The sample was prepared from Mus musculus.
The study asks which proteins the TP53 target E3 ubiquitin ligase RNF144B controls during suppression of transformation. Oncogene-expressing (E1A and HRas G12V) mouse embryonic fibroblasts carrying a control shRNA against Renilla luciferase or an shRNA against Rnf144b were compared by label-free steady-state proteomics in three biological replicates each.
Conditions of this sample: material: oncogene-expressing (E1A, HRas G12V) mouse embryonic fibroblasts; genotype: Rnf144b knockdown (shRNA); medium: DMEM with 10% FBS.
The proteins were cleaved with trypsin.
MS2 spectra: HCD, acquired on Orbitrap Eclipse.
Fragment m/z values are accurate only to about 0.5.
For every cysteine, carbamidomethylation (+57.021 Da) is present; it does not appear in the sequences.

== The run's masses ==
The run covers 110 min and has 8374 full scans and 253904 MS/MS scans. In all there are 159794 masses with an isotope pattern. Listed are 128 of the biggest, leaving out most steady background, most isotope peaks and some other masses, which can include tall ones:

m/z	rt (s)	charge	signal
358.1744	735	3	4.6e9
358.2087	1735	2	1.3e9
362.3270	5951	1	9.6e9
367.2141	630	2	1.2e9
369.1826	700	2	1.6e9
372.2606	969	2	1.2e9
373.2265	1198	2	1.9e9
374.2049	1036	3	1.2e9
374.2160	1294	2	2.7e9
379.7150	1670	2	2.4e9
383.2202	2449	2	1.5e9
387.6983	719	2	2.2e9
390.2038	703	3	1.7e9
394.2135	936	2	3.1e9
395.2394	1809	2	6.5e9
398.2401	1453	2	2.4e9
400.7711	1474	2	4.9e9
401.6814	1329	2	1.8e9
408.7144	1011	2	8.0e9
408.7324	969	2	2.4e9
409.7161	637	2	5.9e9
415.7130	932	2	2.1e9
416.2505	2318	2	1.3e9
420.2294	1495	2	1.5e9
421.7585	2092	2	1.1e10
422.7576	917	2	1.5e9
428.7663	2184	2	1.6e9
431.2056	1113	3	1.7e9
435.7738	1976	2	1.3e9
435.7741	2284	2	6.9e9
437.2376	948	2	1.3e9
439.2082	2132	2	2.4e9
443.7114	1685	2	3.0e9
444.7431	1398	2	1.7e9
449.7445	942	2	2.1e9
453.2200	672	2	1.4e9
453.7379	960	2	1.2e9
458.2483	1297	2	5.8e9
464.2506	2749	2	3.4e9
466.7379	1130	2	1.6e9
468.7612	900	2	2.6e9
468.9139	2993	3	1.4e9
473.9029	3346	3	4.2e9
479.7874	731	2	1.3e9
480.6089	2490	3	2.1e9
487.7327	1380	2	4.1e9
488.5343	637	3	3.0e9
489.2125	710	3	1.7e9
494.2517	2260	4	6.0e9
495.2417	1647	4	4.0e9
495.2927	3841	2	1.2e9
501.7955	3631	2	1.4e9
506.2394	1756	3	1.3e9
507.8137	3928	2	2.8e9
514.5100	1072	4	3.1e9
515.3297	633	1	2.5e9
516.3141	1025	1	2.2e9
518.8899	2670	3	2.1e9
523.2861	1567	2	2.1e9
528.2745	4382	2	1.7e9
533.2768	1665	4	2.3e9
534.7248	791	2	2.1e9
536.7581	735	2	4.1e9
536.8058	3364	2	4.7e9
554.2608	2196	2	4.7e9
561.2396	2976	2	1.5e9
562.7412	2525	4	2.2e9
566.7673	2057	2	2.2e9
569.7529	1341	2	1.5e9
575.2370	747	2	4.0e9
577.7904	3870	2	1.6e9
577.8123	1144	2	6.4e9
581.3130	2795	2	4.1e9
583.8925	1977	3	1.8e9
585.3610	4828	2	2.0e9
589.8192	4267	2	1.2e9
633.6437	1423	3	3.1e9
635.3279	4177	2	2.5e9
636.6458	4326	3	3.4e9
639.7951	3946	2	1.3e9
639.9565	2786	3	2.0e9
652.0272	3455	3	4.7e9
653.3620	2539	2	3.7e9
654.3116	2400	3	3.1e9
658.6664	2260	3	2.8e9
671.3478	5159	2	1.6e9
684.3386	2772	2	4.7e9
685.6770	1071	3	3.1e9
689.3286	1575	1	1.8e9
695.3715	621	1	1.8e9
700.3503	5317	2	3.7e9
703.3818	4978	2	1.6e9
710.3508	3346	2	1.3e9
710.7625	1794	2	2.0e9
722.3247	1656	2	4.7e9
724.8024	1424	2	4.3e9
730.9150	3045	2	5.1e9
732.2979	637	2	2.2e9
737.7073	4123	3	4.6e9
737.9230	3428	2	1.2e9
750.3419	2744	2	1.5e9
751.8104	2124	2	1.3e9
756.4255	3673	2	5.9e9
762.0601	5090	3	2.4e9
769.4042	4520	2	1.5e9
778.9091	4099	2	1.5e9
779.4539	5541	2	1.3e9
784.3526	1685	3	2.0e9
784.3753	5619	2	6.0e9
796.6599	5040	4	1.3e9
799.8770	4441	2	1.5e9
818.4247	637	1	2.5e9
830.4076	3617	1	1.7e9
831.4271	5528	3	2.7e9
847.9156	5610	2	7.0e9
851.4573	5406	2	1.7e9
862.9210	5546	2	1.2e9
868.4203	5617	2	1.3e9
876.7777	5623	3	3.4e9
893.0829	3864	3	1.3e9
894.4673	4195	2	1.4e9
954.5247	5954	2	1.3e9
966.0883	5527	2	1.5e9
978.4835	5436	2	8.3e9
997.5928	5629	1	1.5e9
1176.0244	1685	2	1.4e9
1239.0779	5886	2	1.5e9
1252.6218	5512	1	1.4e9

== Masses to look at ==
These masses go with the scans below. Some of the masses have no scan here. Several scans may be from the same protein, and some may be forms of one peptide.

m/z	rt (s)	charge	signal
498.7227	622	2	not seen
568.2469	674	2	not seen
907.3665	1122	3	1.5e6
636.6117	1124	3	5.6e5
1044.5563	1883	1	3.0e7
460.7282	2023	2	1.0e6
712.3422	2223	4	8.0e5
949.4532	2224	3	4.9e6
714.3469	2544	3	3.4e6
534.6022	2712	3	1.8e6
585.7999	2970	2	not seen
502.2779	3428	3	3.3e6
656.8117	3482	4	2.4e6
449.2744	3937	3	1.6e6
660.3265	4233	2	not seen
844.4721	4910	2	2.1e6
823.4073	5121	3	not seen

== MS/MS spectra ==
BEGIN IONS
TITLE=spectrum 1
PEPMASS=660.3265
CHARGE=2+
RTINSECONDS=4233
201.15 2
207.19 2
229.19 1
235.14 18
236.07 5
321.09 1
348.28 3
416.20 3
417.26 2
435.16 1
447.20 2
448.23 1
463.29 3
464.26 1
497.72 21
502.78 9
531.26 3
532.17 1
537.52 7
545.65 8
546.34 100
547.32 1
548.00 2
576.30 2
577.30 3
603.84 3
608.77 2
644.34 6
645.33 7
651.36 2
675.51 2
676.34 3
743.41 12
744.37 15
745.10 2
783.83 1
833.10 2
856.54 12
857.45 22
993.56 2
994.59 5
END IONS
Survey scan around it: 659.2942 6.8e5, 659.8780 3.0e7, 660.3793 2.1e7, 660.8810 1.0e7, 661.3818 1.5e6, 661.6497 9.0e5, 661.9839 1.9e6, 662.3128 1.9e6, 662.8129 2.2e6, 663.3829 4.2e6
Potential peptides: {"SVNDIM[+15.9949]PMIGAR": "65%"}
Protein: PAN2-PAN3 deadenylation complex subunit Pan3 (Pan3, Q640Q5), if the peptide is right
Fragment annotation: 644.34: y6; 676.34: b6

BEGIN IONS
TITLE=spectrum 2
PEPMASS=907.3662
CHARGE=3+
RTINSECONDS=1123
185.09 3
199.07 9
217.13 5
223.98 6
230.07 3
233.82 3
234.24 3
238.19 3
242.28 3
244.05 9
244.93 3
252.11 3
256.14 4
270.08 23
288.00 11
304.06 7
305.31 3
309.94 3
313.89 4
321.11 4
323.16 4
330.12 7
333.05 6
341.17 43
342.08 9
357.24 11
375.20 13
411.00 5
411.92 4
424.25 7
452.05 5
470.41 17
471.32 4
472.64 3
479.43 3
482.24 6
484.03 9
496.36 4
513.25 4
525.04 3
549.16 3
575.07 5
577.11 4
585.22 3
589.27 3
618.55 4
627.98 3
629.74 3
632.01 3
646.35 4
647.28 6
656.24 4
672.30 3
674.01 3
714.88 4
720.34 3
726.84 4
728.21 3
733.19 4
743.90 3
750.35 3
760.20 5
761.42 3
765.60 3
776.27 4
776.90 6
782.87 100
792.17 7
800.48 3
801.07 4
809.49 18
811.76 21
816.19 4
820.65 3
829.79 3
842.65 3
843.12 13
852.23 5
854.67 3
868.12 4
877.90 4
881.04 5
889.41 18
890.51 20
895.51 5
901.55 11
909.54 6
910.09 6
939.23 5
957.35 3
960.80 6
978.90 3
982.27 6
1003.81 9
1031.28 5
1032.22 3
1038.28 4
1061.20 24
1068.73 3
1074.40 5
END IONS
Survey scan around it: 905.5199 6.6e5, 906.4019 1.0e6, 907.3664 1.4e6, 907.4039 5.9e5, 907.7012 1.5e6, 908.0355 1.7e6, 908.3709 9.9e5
Potential peptides: {"ASESPAGGGSSECRDGEEEENDEPPK": "99%"}
Protein: Nuclear pore complex protein Nup50 (Nup50, Q9JIH2)
Fragment annotation: 782.87: y22^3+; 341.17: y3; 1061.20: y19^2+; 270.08: b3-H2O; 811.76: y23^3+; 470.41: y4; 375.20: b4; 288.00: b3; 901.55: precursor-H2O^3+; 244.05: y2; 1003.81: y17^2+; 471.32: y4 isotope; 585.22: y5; 957.35: y8

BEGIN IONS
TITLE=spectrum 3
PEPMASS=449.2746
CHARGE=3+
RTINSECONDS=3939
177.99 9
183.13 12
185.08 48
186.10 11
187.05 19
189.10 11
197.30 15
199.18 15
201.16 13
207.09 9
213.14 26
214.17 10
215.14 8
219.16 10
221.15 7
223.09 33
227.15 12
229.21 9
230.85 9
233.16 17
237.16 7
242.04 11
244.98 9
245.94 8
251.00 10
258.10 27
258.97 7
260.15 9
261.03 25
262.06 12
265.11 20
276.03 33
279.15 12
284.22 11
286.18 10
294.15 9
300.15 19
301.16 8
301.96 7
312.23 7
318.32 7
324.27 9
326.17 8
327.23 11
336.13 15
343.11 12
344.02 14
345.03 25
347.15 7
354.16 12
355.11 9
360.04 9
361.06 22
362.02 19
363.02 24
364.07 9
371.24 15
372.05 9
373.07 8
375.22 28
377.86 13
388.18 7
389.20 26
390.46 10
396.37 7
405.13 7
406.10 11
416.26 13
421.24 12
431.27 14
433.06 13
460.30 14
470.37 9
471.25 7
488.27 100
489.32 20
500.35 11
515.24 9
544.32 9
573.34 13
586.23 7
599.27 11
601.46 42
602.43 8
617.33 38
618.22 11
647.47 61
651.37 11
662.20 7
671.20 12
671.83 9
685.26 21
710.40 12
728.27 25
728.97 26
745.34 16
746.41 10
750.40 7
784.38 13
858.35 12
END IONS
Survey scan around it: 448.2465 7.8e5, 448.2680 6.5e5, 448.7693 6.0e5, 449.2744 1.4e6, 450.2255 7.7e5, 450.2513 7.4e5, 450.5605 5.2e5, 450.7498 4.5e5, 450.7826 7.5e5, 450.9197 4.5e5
Potential peptides: {"KFIVLQELVEK": "99%"}
Protein: U3 small nucleolar RNA-associated protein 15 homolog (Utp15, Q8C7V3)
Fragment annotation: 488.27: y4 or b4; 601.46: b5; 617.33: y5; 276.03: y2 or b2; 375.22: y3; 258.10: b2-H2O or y2-H2O; 389.20: b3; 745.34: y6; 371.24: b3-H2O; 858.35: y7 or b7; 618.22: y5 isotope; 602.43: b5 isotope

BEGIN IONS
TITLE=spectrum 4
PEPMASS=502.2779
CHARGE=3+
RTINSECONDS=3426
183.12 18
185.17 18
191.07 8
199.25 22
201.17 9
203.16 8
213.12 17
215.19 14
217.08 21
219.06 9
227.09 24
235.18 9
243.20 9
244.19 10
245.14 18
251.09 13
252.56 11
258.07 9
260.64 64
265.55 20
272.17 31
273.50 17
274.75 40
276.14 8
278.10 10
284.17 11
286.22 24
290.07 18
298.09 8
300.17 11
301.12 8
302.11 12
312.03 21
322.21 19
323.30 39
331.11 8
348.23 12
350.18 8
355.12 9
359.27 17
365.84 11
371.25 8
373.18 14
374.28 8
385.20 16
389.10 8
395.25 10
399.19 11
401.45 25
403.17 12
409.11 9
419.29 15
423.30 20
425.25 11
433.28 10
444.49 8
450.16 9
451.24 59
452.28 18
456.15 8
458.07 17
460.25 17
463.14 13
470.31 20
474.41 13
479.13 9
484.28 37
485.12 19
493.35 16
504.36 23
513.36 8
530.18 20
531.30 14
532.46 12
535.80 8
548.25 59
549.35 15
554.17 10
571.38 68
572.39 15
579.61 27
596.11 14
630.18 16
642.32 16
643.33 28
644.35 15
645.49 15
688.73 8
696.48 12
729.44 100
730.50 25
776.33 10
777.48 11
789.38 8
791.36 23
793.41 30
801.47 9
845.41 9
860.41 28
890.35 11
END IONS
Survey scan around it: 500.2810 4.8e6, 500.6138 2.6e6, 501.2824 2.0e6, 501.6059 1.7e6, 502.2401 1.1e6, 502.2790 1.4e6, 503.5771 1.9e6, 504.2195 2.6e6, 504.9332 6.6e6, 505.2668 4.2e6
Potential peptides: {"LHVTPPMSAPDVLK": "99%"}
Protein: Sulfide:quinone oxidoreductase, mitochondrial (Sqor, Q9R112)
Fragment annotation: 729.44: y7; 571.38: y5; 451.24: b4; 548.25: b5; 274.75: b5^2+; 323.30: b6^2+; 860.41: y8; 730.50: y7 isotope; 452.28: b4 isotope; 359.27: y3; 642.32: y6; 549.35: b5 isotope; 572.39: y5 isotope; 251.09: b2; 696.48: y13^2+; 433.28: b4-H2O; 776.33: b7; 243.20: y2-NH3; 350.18: b3

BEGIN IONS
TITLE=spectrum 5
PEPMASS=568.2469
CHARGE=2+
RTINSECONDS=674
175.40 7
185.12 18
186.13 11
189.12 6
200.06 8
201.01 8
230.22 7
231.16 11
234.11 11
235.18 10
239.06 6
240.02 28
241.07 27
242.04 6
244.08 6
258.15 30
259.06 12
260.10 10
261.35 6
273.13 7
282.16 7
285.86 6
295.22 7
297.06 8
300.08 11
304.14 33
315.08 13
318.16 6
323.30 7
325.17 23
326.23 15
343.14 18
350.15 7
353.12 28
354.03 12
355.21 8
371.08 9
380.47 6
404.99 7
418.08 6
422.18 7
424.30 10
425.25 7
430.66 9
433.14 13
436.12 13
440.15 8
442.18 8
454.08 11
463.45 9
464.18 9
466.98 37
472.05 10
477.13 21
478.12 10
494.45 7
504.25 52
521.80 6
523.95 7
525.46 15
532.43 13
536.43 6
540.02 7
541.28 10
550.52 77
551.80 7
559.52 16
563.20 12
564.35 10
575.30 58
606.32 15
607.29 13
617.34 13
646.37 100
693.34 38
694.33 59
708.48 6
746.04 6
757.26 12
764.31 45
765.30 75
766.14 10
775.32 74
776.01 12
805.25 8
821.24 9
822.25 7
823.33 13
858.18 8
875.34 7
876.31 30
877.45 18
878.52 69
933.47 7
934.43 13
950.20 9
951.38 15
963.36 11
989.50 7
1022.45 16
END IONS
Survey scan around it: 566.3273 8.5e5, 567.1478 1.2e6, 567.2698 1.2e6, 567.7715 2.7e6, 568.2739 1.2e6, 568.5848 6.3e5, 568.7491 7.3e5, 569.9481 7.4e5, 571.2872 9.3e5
Potential peptides: {"GDSTEAAAEER": "99%"}
Protein: Protein FAM83H (Fam83h, Q148V8)
Fragment annotation: 646.37: y6; 775.32: y7; 575.30: y5; 504.25: y4; 304.14: y2; 876.31: y8; 343.14: b4-H2O; 877.45: y8 isotope; 559.52: precursor-H2O^2+; 433.14: y3; 963.36: y9; 260.10: b3; 933.47: a10

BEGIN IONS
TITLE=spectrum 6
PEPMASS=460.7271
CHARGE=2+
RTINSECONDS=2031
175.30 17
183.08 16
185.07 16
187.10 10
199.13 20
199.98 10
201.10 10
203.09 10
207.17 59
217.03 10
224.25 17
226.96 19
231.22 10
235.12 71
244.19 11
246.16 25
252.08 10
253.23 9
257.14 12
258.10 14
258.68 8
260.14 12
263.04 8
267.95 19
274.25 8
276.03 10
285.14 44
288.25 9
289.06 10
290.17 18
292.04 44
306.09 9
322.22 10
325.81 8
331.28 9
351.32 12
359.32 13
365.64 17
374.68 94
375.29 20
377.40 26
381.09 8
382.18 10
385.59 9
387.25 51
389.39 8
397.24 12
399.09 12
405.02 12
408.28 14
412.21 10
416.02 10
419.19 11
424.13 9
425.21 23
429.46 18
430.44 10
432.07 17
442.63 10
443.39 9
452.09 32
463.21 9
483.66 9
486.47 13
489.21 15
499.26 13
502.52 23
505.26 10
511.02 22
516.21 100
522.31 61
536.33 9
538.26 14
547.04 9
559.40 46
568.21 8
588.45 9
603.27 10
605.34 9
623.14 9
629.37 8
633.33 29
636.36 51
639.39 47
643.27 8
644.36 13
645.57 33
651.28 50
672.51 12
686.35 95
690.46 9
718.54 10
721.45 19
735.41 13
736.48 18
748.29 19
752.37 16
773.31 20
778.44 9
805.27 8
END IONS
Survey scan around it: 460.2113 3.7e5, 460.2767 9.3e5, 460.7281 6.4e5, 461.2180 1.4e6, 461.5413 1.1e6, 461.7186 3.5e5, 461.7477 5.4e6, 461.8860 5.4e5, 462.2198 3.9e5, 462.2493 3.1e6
Potential peptides: {"AYGLPEDR": "99%"}
Protein: Serine-protein kinase ATM (Atm, Q62388)
Fragment annotation: 516.21: y4; 686.35: y6; 235.12: b2; 207.17: a2; 387.25: b4-H2O; 292.04: b3; 452.09: precursor-H2O^2+; 290.17: y2; 419.19: y3; 629.37: y5

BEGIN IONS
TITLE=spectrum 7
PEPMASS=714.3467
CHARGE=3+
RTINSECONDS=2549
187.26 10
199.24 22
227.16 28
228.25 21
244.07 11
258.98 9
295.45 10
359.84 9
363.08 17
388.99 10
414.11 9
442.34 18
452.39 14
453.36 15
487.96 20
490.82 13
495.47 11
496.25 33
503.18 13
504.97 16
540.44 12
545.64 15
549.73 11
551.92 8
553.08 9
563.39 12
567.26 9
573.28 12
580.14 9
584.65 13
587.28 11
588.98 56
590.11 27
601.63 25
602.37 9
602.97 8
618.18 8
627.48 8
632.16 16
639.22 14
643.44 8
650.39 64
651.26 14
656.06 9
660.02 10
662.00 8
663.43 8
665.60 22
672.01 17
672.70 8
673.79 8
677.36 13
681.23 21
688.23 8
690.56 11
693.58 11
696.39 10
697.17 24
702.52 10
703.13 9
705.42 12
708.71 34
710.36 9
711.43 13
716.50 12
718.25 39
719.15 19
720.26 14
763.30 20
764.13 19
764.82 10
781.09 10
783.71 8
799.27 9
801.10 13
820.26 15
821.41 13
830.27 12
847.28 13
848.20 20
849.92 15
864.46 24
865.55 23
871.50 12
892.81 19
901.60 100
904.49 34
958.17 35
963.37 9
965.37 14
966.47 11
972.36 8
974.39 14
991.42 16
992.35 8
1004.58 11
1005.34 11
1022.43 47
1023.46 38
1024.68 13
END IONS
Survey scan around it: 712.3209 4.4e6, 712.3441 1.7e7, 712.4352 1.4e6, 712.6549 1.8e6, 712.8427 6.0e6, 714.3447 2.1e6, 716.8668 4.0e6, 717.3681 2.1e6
Potential peptides: {"RSPTFEEGSQGTTISSLSEK": "99%"}
Protein: Serine-protein kinase ATM (Atm, Q62388)
Fragment annotation: 650.39: y6; 588.98: b11^2+; 1022.43: y10; 718.25: b6; 1023.46: y10 isotope; 904.49: b8; 496.25: b9^2+; 864.46: y8; 763.30: y7; 719.15: b6 isotope; 363.08: y3; 991.42: b9; 651.26: y6 isotope; 965.37: y9; 847.28: b7; 563.39: y5; 244.07: b2; 359.84: b6^2+; 992.35: b9 isotope

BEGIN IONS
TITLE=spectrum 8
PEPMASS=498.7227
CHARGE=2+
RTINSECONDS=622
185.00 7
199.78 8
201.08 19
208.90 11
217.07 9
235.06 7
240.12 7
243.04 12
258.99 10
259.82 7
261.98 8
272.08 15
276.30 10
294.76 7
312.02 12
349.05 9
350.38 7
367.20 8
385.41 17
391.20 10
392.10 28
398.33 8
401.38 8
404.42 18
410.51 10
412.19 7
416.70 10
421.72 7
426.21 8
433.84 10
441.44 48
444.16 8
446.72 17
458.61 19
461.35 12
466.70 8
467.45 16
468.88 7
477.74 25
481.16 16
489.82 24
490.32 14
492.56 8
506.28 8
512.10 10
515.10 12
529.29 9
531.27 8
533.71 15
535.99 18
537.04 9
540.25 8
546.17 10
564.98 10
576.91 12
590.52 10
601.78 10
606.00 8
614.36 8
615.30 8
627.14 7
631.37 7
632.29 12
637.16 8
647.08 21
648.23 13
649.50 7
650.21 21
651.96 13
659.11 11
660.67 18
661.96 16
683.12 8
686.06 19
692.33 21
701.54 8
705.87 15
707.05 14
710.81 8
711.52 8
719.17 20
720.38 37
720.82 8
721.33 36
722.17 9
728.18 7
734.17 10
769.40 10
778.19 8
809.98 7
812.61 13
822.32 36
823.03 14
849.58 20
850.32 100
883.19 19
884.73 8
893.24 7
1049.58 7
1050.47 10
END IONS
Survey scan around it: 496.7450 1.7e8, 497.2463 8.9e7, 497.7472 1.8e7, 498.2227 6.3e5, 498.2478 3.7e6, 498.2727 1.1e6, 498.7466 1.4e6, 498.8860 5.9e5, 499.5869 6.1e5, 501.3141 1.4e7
Potential peptides: {"FEDGSGQTR": "98%"}
Protein: Choline transporter-like protein 5 (Slc44a5, Q5RJI2)
Fragment annotation: 720.38: y7; 822.32: b8; 392.10: b3; 489.82: precursor-H2O^2+; 849.58: y8; 404.42: y3; 461.35: y4; 276.30: y2; 444.16: y4-NH3

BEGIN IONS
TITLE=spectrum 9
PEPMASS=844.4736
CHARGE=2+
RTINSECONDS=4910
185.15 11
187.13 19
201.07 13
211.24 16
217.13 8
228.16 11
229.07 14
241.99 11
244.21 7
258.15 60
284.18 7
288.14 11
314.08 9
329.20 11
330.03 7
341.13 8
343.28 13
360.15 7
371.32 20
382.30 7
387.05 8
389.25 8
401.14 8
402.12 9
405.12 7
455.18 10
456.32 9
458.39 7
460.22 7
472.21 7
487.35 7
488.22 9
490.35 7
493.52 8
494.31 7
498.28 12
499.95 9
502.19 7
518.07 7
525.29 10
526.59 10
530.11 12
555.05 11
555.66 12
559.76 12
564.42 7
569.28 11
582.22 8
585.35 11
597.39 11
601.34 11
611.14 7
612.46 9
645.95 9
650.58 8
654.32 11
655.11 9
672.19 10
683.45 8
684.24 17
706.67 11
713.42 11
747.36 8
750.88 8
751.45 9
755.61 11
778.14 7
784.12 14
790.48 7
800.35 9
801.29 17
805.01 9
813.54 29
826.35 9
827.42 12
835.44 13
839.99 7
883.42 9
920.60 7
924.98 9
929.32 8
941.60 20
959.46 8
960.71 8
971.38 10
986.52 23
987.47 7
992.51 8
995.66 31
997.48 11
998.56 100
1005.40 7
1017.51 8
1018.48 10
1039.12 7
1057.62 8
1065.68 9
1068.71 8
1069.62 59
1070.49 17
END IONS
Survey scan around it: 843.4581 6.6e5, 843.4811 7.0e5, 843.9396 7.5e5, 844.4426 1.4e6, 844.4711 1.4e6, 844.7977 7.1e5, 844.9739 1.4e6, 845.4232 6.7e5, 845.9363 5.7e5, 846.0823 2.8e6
Potential peptides: {"SVAIFTAGQESPIVLR": "99%"}
Protein: E3 ubiquitin-protein ligase UBR5 (Ubr5, Q80TP3)
Fragment annotation: 998.56: y9; 258.15: b3; 1069.62: y10; 813.54: y7; 986.52: b10-H2O; 941.60: y8; 371.32: b4; 187.13: b2; 1070.49: y10 isotope; 343.28: a4; 835.44: precursor-H2O^2+; 601.34: b6-H2O; 288.14: y2; 597.39: y5; 499.95: y9^2+; 751.45: y14^2+; 747.36: b8; 490.35: a5

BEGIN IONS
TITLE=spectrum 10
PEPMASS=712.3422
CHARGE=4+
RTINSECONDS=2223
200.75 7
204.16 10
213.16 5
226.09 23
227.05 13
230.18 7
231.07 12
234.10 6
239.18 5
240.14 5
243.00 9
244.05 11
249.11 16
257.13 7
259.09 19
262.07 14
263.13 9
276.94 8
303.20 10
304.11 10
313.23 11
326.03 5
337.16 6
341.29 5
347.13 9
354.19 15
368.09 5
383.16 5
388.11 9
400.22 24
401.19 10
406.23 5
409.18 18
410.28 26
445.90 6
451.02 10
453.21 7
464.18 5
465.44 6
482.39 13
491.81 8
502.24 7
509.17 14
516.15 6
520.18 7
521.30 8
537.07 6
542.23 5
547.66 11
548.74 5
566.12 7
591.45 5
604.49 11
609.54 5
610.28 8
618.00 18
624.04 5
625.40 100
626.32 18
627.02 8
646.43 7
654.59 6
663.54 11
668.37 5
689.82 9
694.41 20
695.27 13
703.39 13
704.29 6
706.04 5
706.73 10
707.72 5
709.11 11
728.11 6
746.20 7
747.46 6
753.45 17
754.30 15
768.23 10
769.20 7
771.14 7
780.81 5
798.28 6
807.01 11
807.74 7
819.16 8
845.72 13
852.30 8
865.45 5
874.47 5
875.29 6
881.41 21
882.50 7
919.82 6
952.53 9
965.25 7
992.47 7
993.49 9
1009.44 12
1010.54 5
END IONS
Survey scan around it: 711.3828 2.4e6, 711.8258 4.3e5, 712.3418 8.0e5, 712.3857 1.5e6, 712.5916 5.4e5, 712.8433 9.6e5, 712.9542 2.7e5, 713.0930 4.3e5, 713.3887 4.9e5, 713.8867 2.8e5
Potential peptides: {"EFENPEVPREEQQPQQQQPQPQR": "99%"}
Protein: Double-strand-break repair protein rad21 homolog (Rad21, Q61550)
Fragment annotation: 625.40: y5; 400.22: y3; 881.41: y7; 259.09: b2-H2O; 626.32: y5 isotope; 618.00: y10^2+; 753.45: y6; 249.11: a2; 1009.44: y8; 313.23: y5^2+; 807.01: b13^2+; 303.20: y2; 388.11: b3-H2O; 276.94: b2; 502.24: b4-H2O; 882.50: y7 isotope; 520.18: b4; 406.23: b3; 1010.54: y8 isotope

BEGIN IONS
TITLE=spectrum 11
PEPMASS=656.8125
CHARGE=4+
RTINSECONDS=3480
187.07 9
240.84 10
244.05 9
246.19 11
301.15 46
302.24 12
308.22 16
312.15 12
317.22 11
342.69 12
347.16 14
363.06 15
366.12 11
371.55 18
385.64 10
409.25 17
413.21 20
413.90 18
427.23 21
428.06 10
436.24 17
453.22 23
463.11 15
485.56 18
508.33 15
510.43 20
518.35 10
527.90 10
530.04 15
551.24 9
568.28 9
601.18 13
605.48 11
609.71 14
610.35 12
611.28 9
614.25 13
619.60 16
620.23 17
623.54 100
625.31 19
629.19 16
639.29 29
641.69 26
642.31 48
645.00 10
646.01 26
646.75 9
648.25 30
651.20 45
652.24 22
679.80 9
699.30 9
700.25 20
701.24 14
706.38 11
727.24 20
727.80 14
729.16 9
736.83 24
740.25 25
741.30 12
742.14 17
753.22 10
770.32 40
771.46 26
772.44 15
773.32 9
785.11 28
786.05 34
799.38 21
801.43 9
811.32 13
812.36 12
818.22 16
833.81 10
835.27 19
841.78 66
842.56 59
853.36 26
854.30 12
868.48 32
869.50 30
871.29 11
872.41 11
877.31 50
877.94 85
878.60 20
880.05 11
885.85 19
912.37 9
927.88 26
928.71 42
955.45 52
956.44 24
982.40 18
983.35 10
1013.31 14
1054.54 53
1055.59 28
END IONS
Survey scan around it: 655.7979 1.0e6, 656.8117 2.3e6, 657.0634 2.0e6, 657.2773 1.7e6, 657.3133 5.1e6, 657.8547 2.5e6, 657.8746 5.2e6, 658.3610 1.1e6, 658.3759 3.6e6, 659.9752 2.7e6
Potential peptides: {"AVHTVDFTADNYHVVSGADDYTVK": "99%"}
Protein: U3 small nucleolar RNA-associated protein 15 homolog (Utp15, Q8C7V3)
Fragment annotation: 841.78: y15^2+; 1054.54: y10; 955.45: y9; 877.31: y16^2+; 770.32: b7; 786.05: b14^2+; 868.48: y8; 1055.59: y10 isotope; 646.01: y12^2+; 927.88: y17^2+; 740.25: y6; 956.44: y9 isotope; 510.43: y4; 625.31: y5; 409.25: b4; 308.22: b3; 508.33: b5; 347.16: y3; 811.32: y7; 741.30: y6 isotope; 246.19: y2

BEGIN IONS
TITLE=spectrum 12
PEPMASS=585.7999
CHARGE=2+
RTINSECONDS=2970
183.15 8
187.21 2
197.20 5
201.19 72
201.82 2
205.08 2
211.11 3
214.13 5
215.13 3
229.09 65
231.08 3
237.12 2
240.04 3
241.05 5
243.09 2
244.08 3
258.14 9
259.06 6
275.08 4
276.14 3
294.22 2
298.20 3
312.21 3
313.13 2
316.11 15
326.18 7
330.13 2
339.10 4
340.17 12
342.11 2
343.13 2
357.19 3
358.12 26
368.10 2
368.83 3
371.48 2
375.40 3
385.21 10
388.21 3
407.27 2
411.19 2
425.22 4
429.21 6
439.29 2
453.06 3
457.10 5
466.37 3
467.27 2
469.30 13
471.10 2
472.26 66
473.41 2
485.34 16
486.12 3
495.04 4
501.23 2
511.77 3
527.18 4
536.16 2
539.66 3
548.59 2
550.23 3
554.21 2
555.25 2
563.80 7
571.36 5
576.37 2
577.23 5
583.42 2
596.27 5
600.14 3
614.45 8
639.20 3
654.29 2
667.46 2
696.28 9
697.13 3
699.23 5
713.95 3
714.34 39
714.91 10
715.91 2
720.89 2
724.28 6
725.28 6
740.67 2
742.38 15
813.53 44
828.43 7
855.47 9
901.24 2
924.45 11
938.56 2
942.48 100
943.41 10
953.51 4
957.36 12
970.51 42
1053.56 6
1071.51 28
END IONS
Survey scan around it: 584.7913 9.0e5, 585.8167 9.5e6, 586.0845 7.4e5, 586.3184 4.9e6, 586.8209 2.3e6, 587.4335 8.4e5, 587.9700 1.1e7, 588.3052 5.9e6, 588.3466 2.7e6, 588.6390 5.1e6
Potential peptides: {"VNEEQWPLR": "95%"}
Protein: E3 ubiquitin-protein ligase UBR5 (Ubr5, Q80TP3)
Fragment annotation: 472.26: b4; 1071.51: y8; 957.36: y7; 385.21: y3; 855.47: a7; 326.18: b3-NH3; 828.43: y6; 1053.56: y8-H2O; 197.20: b2-NH3; 214.13: b2; 571.36: y4; 600.14: b5; 473.41: b4 isotope

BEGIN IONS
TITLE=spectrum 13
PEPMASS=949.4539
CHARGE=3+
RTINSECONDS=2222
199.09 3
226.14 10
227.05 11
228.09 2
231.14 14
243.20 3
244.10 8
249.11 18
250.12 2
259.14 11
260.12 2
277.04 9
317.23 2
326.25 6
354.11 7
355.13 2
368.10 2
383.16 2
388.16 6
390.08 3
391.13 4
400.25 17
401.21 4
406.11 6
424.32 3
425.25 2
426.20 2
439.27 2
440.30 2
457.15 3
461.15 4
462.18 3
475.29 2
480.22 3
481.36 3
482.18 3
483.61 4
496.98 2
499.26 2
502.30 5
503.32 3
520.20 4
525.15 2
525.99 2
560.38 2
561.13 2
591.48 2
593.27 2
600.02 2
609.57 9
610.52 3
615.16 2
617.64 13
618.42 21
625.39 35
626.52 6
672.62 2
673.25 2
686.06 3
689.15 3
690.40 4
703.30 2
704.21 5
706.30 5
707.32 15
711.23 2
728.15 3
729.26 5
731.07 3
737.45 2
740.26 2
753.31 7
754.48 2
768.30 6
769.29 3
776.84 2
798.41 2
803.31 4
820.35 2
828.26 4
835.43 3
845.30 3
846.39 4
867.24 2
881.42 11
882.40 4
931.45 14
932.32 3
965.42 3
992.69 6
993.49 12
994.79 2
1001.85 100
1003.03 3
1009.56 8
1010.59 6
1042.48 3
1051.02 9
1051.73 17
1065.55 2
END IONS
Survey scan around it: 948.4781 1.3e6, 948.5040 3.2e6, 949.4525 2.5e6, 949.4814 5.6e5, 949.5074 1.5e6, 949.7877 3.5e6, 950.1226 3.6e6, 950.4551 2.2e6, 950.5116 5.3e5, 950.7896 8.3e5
The same neutral mass as scan 10, at another charge and at about the same time. Recurring here: that scan's b2, b3, b4, y3, y5, y7 and y8.
Potential peptides: {"EFENPEVPREEQQPQQQQPQPQR": "99%"}
Protein: Double-strand-break repair protein rad21 homolog (Rad21, Q61550)
Fragment annotation: 1001.85: y16^2+; 625.39: y5; 249.11: a2; 400.25: y3; 881.42: y7; 259.14: b2-H2O; 1051.02: y17^2+; 277.04: b2; 1009.56: y8; 1010.59: y8 isotope; 626.52: y5 isotope; 406.11: b3; 882.40: y7 isotope; 520.20: b4; 401.21: y3 isotope; 845.30: b7

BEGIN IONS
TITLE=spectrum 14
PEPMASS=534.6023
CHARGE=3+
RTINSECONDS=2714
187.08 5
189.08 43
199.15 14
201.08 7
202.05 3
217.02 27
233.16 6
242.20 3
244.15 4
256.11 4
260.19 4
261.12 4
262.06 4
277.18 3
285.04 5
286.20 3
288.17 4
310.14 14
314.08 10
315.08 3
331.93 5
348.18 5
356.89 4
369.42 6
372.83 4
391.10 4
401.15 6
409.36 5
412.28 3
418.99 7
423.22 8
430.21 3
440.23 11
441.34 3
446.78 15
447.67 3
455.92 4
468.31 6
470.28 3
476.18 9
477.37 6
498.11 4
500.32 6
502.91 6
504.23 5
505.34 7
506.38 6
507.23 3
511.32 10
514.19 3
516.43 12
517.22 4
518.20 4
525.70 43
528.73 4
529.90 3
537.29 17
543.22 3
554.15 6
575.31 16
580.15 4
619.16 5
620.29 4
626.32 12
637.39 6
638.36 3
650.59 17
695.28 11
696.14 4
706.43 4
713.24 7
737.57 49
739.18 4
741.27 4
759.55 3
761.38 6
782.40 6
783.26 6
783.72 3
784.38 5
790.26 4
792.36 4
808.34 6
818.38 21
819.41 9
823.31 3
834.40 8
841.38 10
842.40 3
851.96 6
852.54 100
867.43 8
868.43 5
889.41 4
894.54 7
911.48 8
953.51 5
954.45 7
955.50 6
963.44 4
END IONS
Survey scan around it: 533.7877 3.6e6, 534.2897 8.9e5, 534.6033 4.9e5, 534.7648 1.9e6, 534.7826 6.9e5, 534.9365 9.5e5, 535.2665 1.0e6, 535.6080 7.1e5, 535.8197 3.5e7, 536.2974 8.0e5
Potential peptides: {"RSPVADSAGWVDVDK": "99%"}
Protein: Sulfide:quinone oxidoreductase, mitochondrial (Sqor, Q9R112)
Fragment annotation: 818.38: y7; 537.29: y10-H2O^2+; 575.31: y5; 626.32: b6; 440.23: b4; 695.28: b7-H2O; 841.38: b9; 511.32: b5; 819.41: y7 isotope; 476.18: y4; 423.22: b4-NH3; 713.24: b7; 761.38: y6; 262.06: y2; 696.14: b7-H2O isotope; 889.41: y8; 842.40: b9 isotope; 441.34: b4 isotope

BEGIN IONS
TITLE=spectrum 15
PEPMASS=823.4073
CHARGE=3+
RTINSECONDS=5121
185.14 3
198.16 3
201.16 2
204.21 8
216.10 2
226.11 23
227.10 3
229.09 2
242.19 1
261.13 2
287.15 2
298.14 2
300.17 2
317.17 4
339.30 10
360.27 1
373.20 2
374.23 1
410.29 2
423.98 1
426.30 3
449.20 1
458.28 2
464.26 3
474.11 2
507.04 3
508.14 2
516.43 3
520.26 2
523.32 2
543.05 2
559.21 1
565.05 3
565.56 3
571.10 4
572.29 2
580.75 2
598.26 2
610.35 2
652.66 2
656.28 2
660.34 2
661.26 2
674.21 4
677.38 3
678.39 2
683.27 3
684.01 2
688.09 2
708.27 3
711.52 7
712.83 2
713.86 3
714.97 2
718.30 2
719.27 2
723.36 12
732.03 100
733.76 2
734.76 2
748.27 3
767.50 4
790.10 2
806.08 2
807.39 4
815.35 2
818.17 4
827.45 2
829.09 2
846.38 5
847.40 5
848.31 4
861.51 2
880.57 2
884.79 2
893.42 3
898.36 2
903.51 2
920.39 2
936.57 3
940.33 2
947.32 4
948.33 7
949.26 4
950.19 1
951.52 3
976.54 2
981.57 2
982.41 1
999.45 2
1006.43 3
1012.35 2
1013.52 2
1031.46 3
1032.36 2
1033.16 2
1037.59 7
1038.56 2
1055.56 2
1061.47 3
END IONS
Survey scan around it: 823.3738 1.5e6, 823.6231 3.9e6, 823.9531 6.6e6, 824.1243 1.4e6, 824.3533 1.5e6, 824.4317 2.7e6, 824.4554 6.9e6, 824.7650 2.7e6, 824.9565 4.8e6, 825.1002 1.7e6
Potential peptides: not identified

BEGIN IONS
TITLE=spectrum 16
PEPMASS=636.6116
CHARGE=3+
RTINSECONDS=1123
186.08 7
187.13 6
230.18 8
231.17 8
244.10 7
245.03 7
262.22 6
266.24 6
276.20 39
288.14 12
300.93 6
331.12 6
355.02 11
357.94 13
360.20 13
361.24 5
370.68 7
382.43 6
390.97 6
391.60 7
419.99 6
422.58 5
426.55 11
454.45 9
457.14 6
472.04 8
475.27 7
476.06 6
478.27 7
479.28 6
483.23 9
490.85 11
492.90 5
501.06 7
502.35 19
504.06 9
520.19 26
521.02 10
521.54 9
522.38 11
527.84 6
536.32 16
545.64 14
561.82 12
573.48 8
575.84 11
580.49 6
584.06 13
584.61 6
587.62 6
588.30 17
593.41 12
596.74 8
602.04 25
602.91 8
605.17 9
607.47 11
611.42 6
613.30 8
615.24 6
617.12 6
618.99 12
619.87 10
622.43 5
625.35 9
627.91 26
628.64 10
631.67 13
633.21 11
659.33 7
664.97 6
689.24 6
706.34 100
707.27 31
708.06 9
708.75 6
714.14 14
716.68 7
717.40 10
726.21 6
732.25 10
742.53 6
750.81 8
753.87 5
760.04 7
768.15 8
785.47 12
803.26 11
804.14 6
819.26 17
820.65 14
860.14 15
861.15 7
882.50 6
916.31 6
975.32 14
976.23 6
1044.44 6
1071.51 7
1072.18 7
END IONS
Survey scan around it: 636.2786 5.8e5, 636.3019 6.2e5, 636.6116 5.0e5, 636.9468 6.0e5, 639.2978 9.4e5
Potential peptides: {"KDEAGSSGAGDNLADEDTR": "99%"}
Protein: Protein FAM83H (Fam83h, Q148V8)
Fragment annotation: 706.34: y6; 276.20: y2; 707.27: y6 isotope; 520.19: y4; 602.04: b13^2+; 588.30: b6; 819.26: y7; 536.32: b12-H2O^2+; 860.14: b10; 545.64: b12^2+; 975.32: b11; 355.02: b3-H2O; 803.26: b9; 521.02: y4 isotope; 732.25: b8; 483.23: b5-H2O; 244.10: b2; 501.06: b5; 861.15: b10 isotope; 804.14: b9 isotope; 976.23: b11 isotope

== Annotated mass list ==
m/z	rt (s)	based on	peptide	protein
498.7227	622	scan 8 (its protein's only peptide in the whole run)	FEDGSGQTR	Slc44a5 (rests on one peptide)
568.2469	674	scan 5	GDSTEAAAEER	Fam83h
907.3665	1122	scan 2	ASESPAGGGSSECRDGEEEENDEPPK	Nup50
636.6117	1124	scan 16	KDEAGSSGAGDNLADEDTR	Fam83h
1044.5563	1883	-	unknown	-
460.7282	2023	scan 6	AYGLPEDR	Atm
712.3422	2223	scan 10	EFENPEVPREEQQPQQQQPQPQR	Rad21
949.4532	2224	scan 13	EFENPEVPREEQQPQQQQPQPQR	Rad21
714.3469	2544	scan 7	RSPTFEEGSQGTTISSLSEK	Atm
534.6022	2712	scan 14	RSPVADSAGWVDVDK	Sqor
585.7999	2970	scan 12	VNEEQWPLR	Ubr5
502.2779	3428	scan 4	LHVTPPMSAPDVLK	Sqor
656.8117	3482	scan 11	AVHTVDFTADNYHVVSGADDYTVK	Utp15
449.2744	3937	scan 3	KFIVLQELVEK	Utp15
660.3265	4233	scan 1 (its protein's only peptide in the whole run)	SVNDIM[+15.9949]PMIGAR (uncertain)	Pan3, if the peptide is right (rests on one peptide)
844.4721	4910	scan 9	SVAIFTAGQESPIVLR	Ubr5
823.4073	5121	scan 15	unknown	-

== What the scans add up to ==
- Scans 3 and 11: 2 peptides of U3 small nucleolar RNA-associated protein 15 homolog (Utp15, Q8C7V3). These scans cover residues 124-147 and 462-472 of its 528 residues.
- Scans 4 and 14: 2 peptides of Sulfide:quinone oxidoreductase, mitochondrial (Sqor, Q9R112). These scans cover residues 292-320 of its 450 residues.
- Scans 5 and 16: 2 peptides of Protein FAM83H (Fam83h, Q148V8). These scans cover residues 1039-1049 and 1172-1190 of its 1209 residues.
- Scans 6 and 7: 2 peptides of Serine-protein kinase ATM (Atm, Q62388). These scans cover residues 1705-1712 and 1979-1998 of its 3066 residues.
- Scans 9 and 12: 2 peptides of E3 ubiquitin-protein ligase UBR5 (Ubr5, Q80TP3). These scans cover residues 640-648 and 792-807 of its 2792 residues.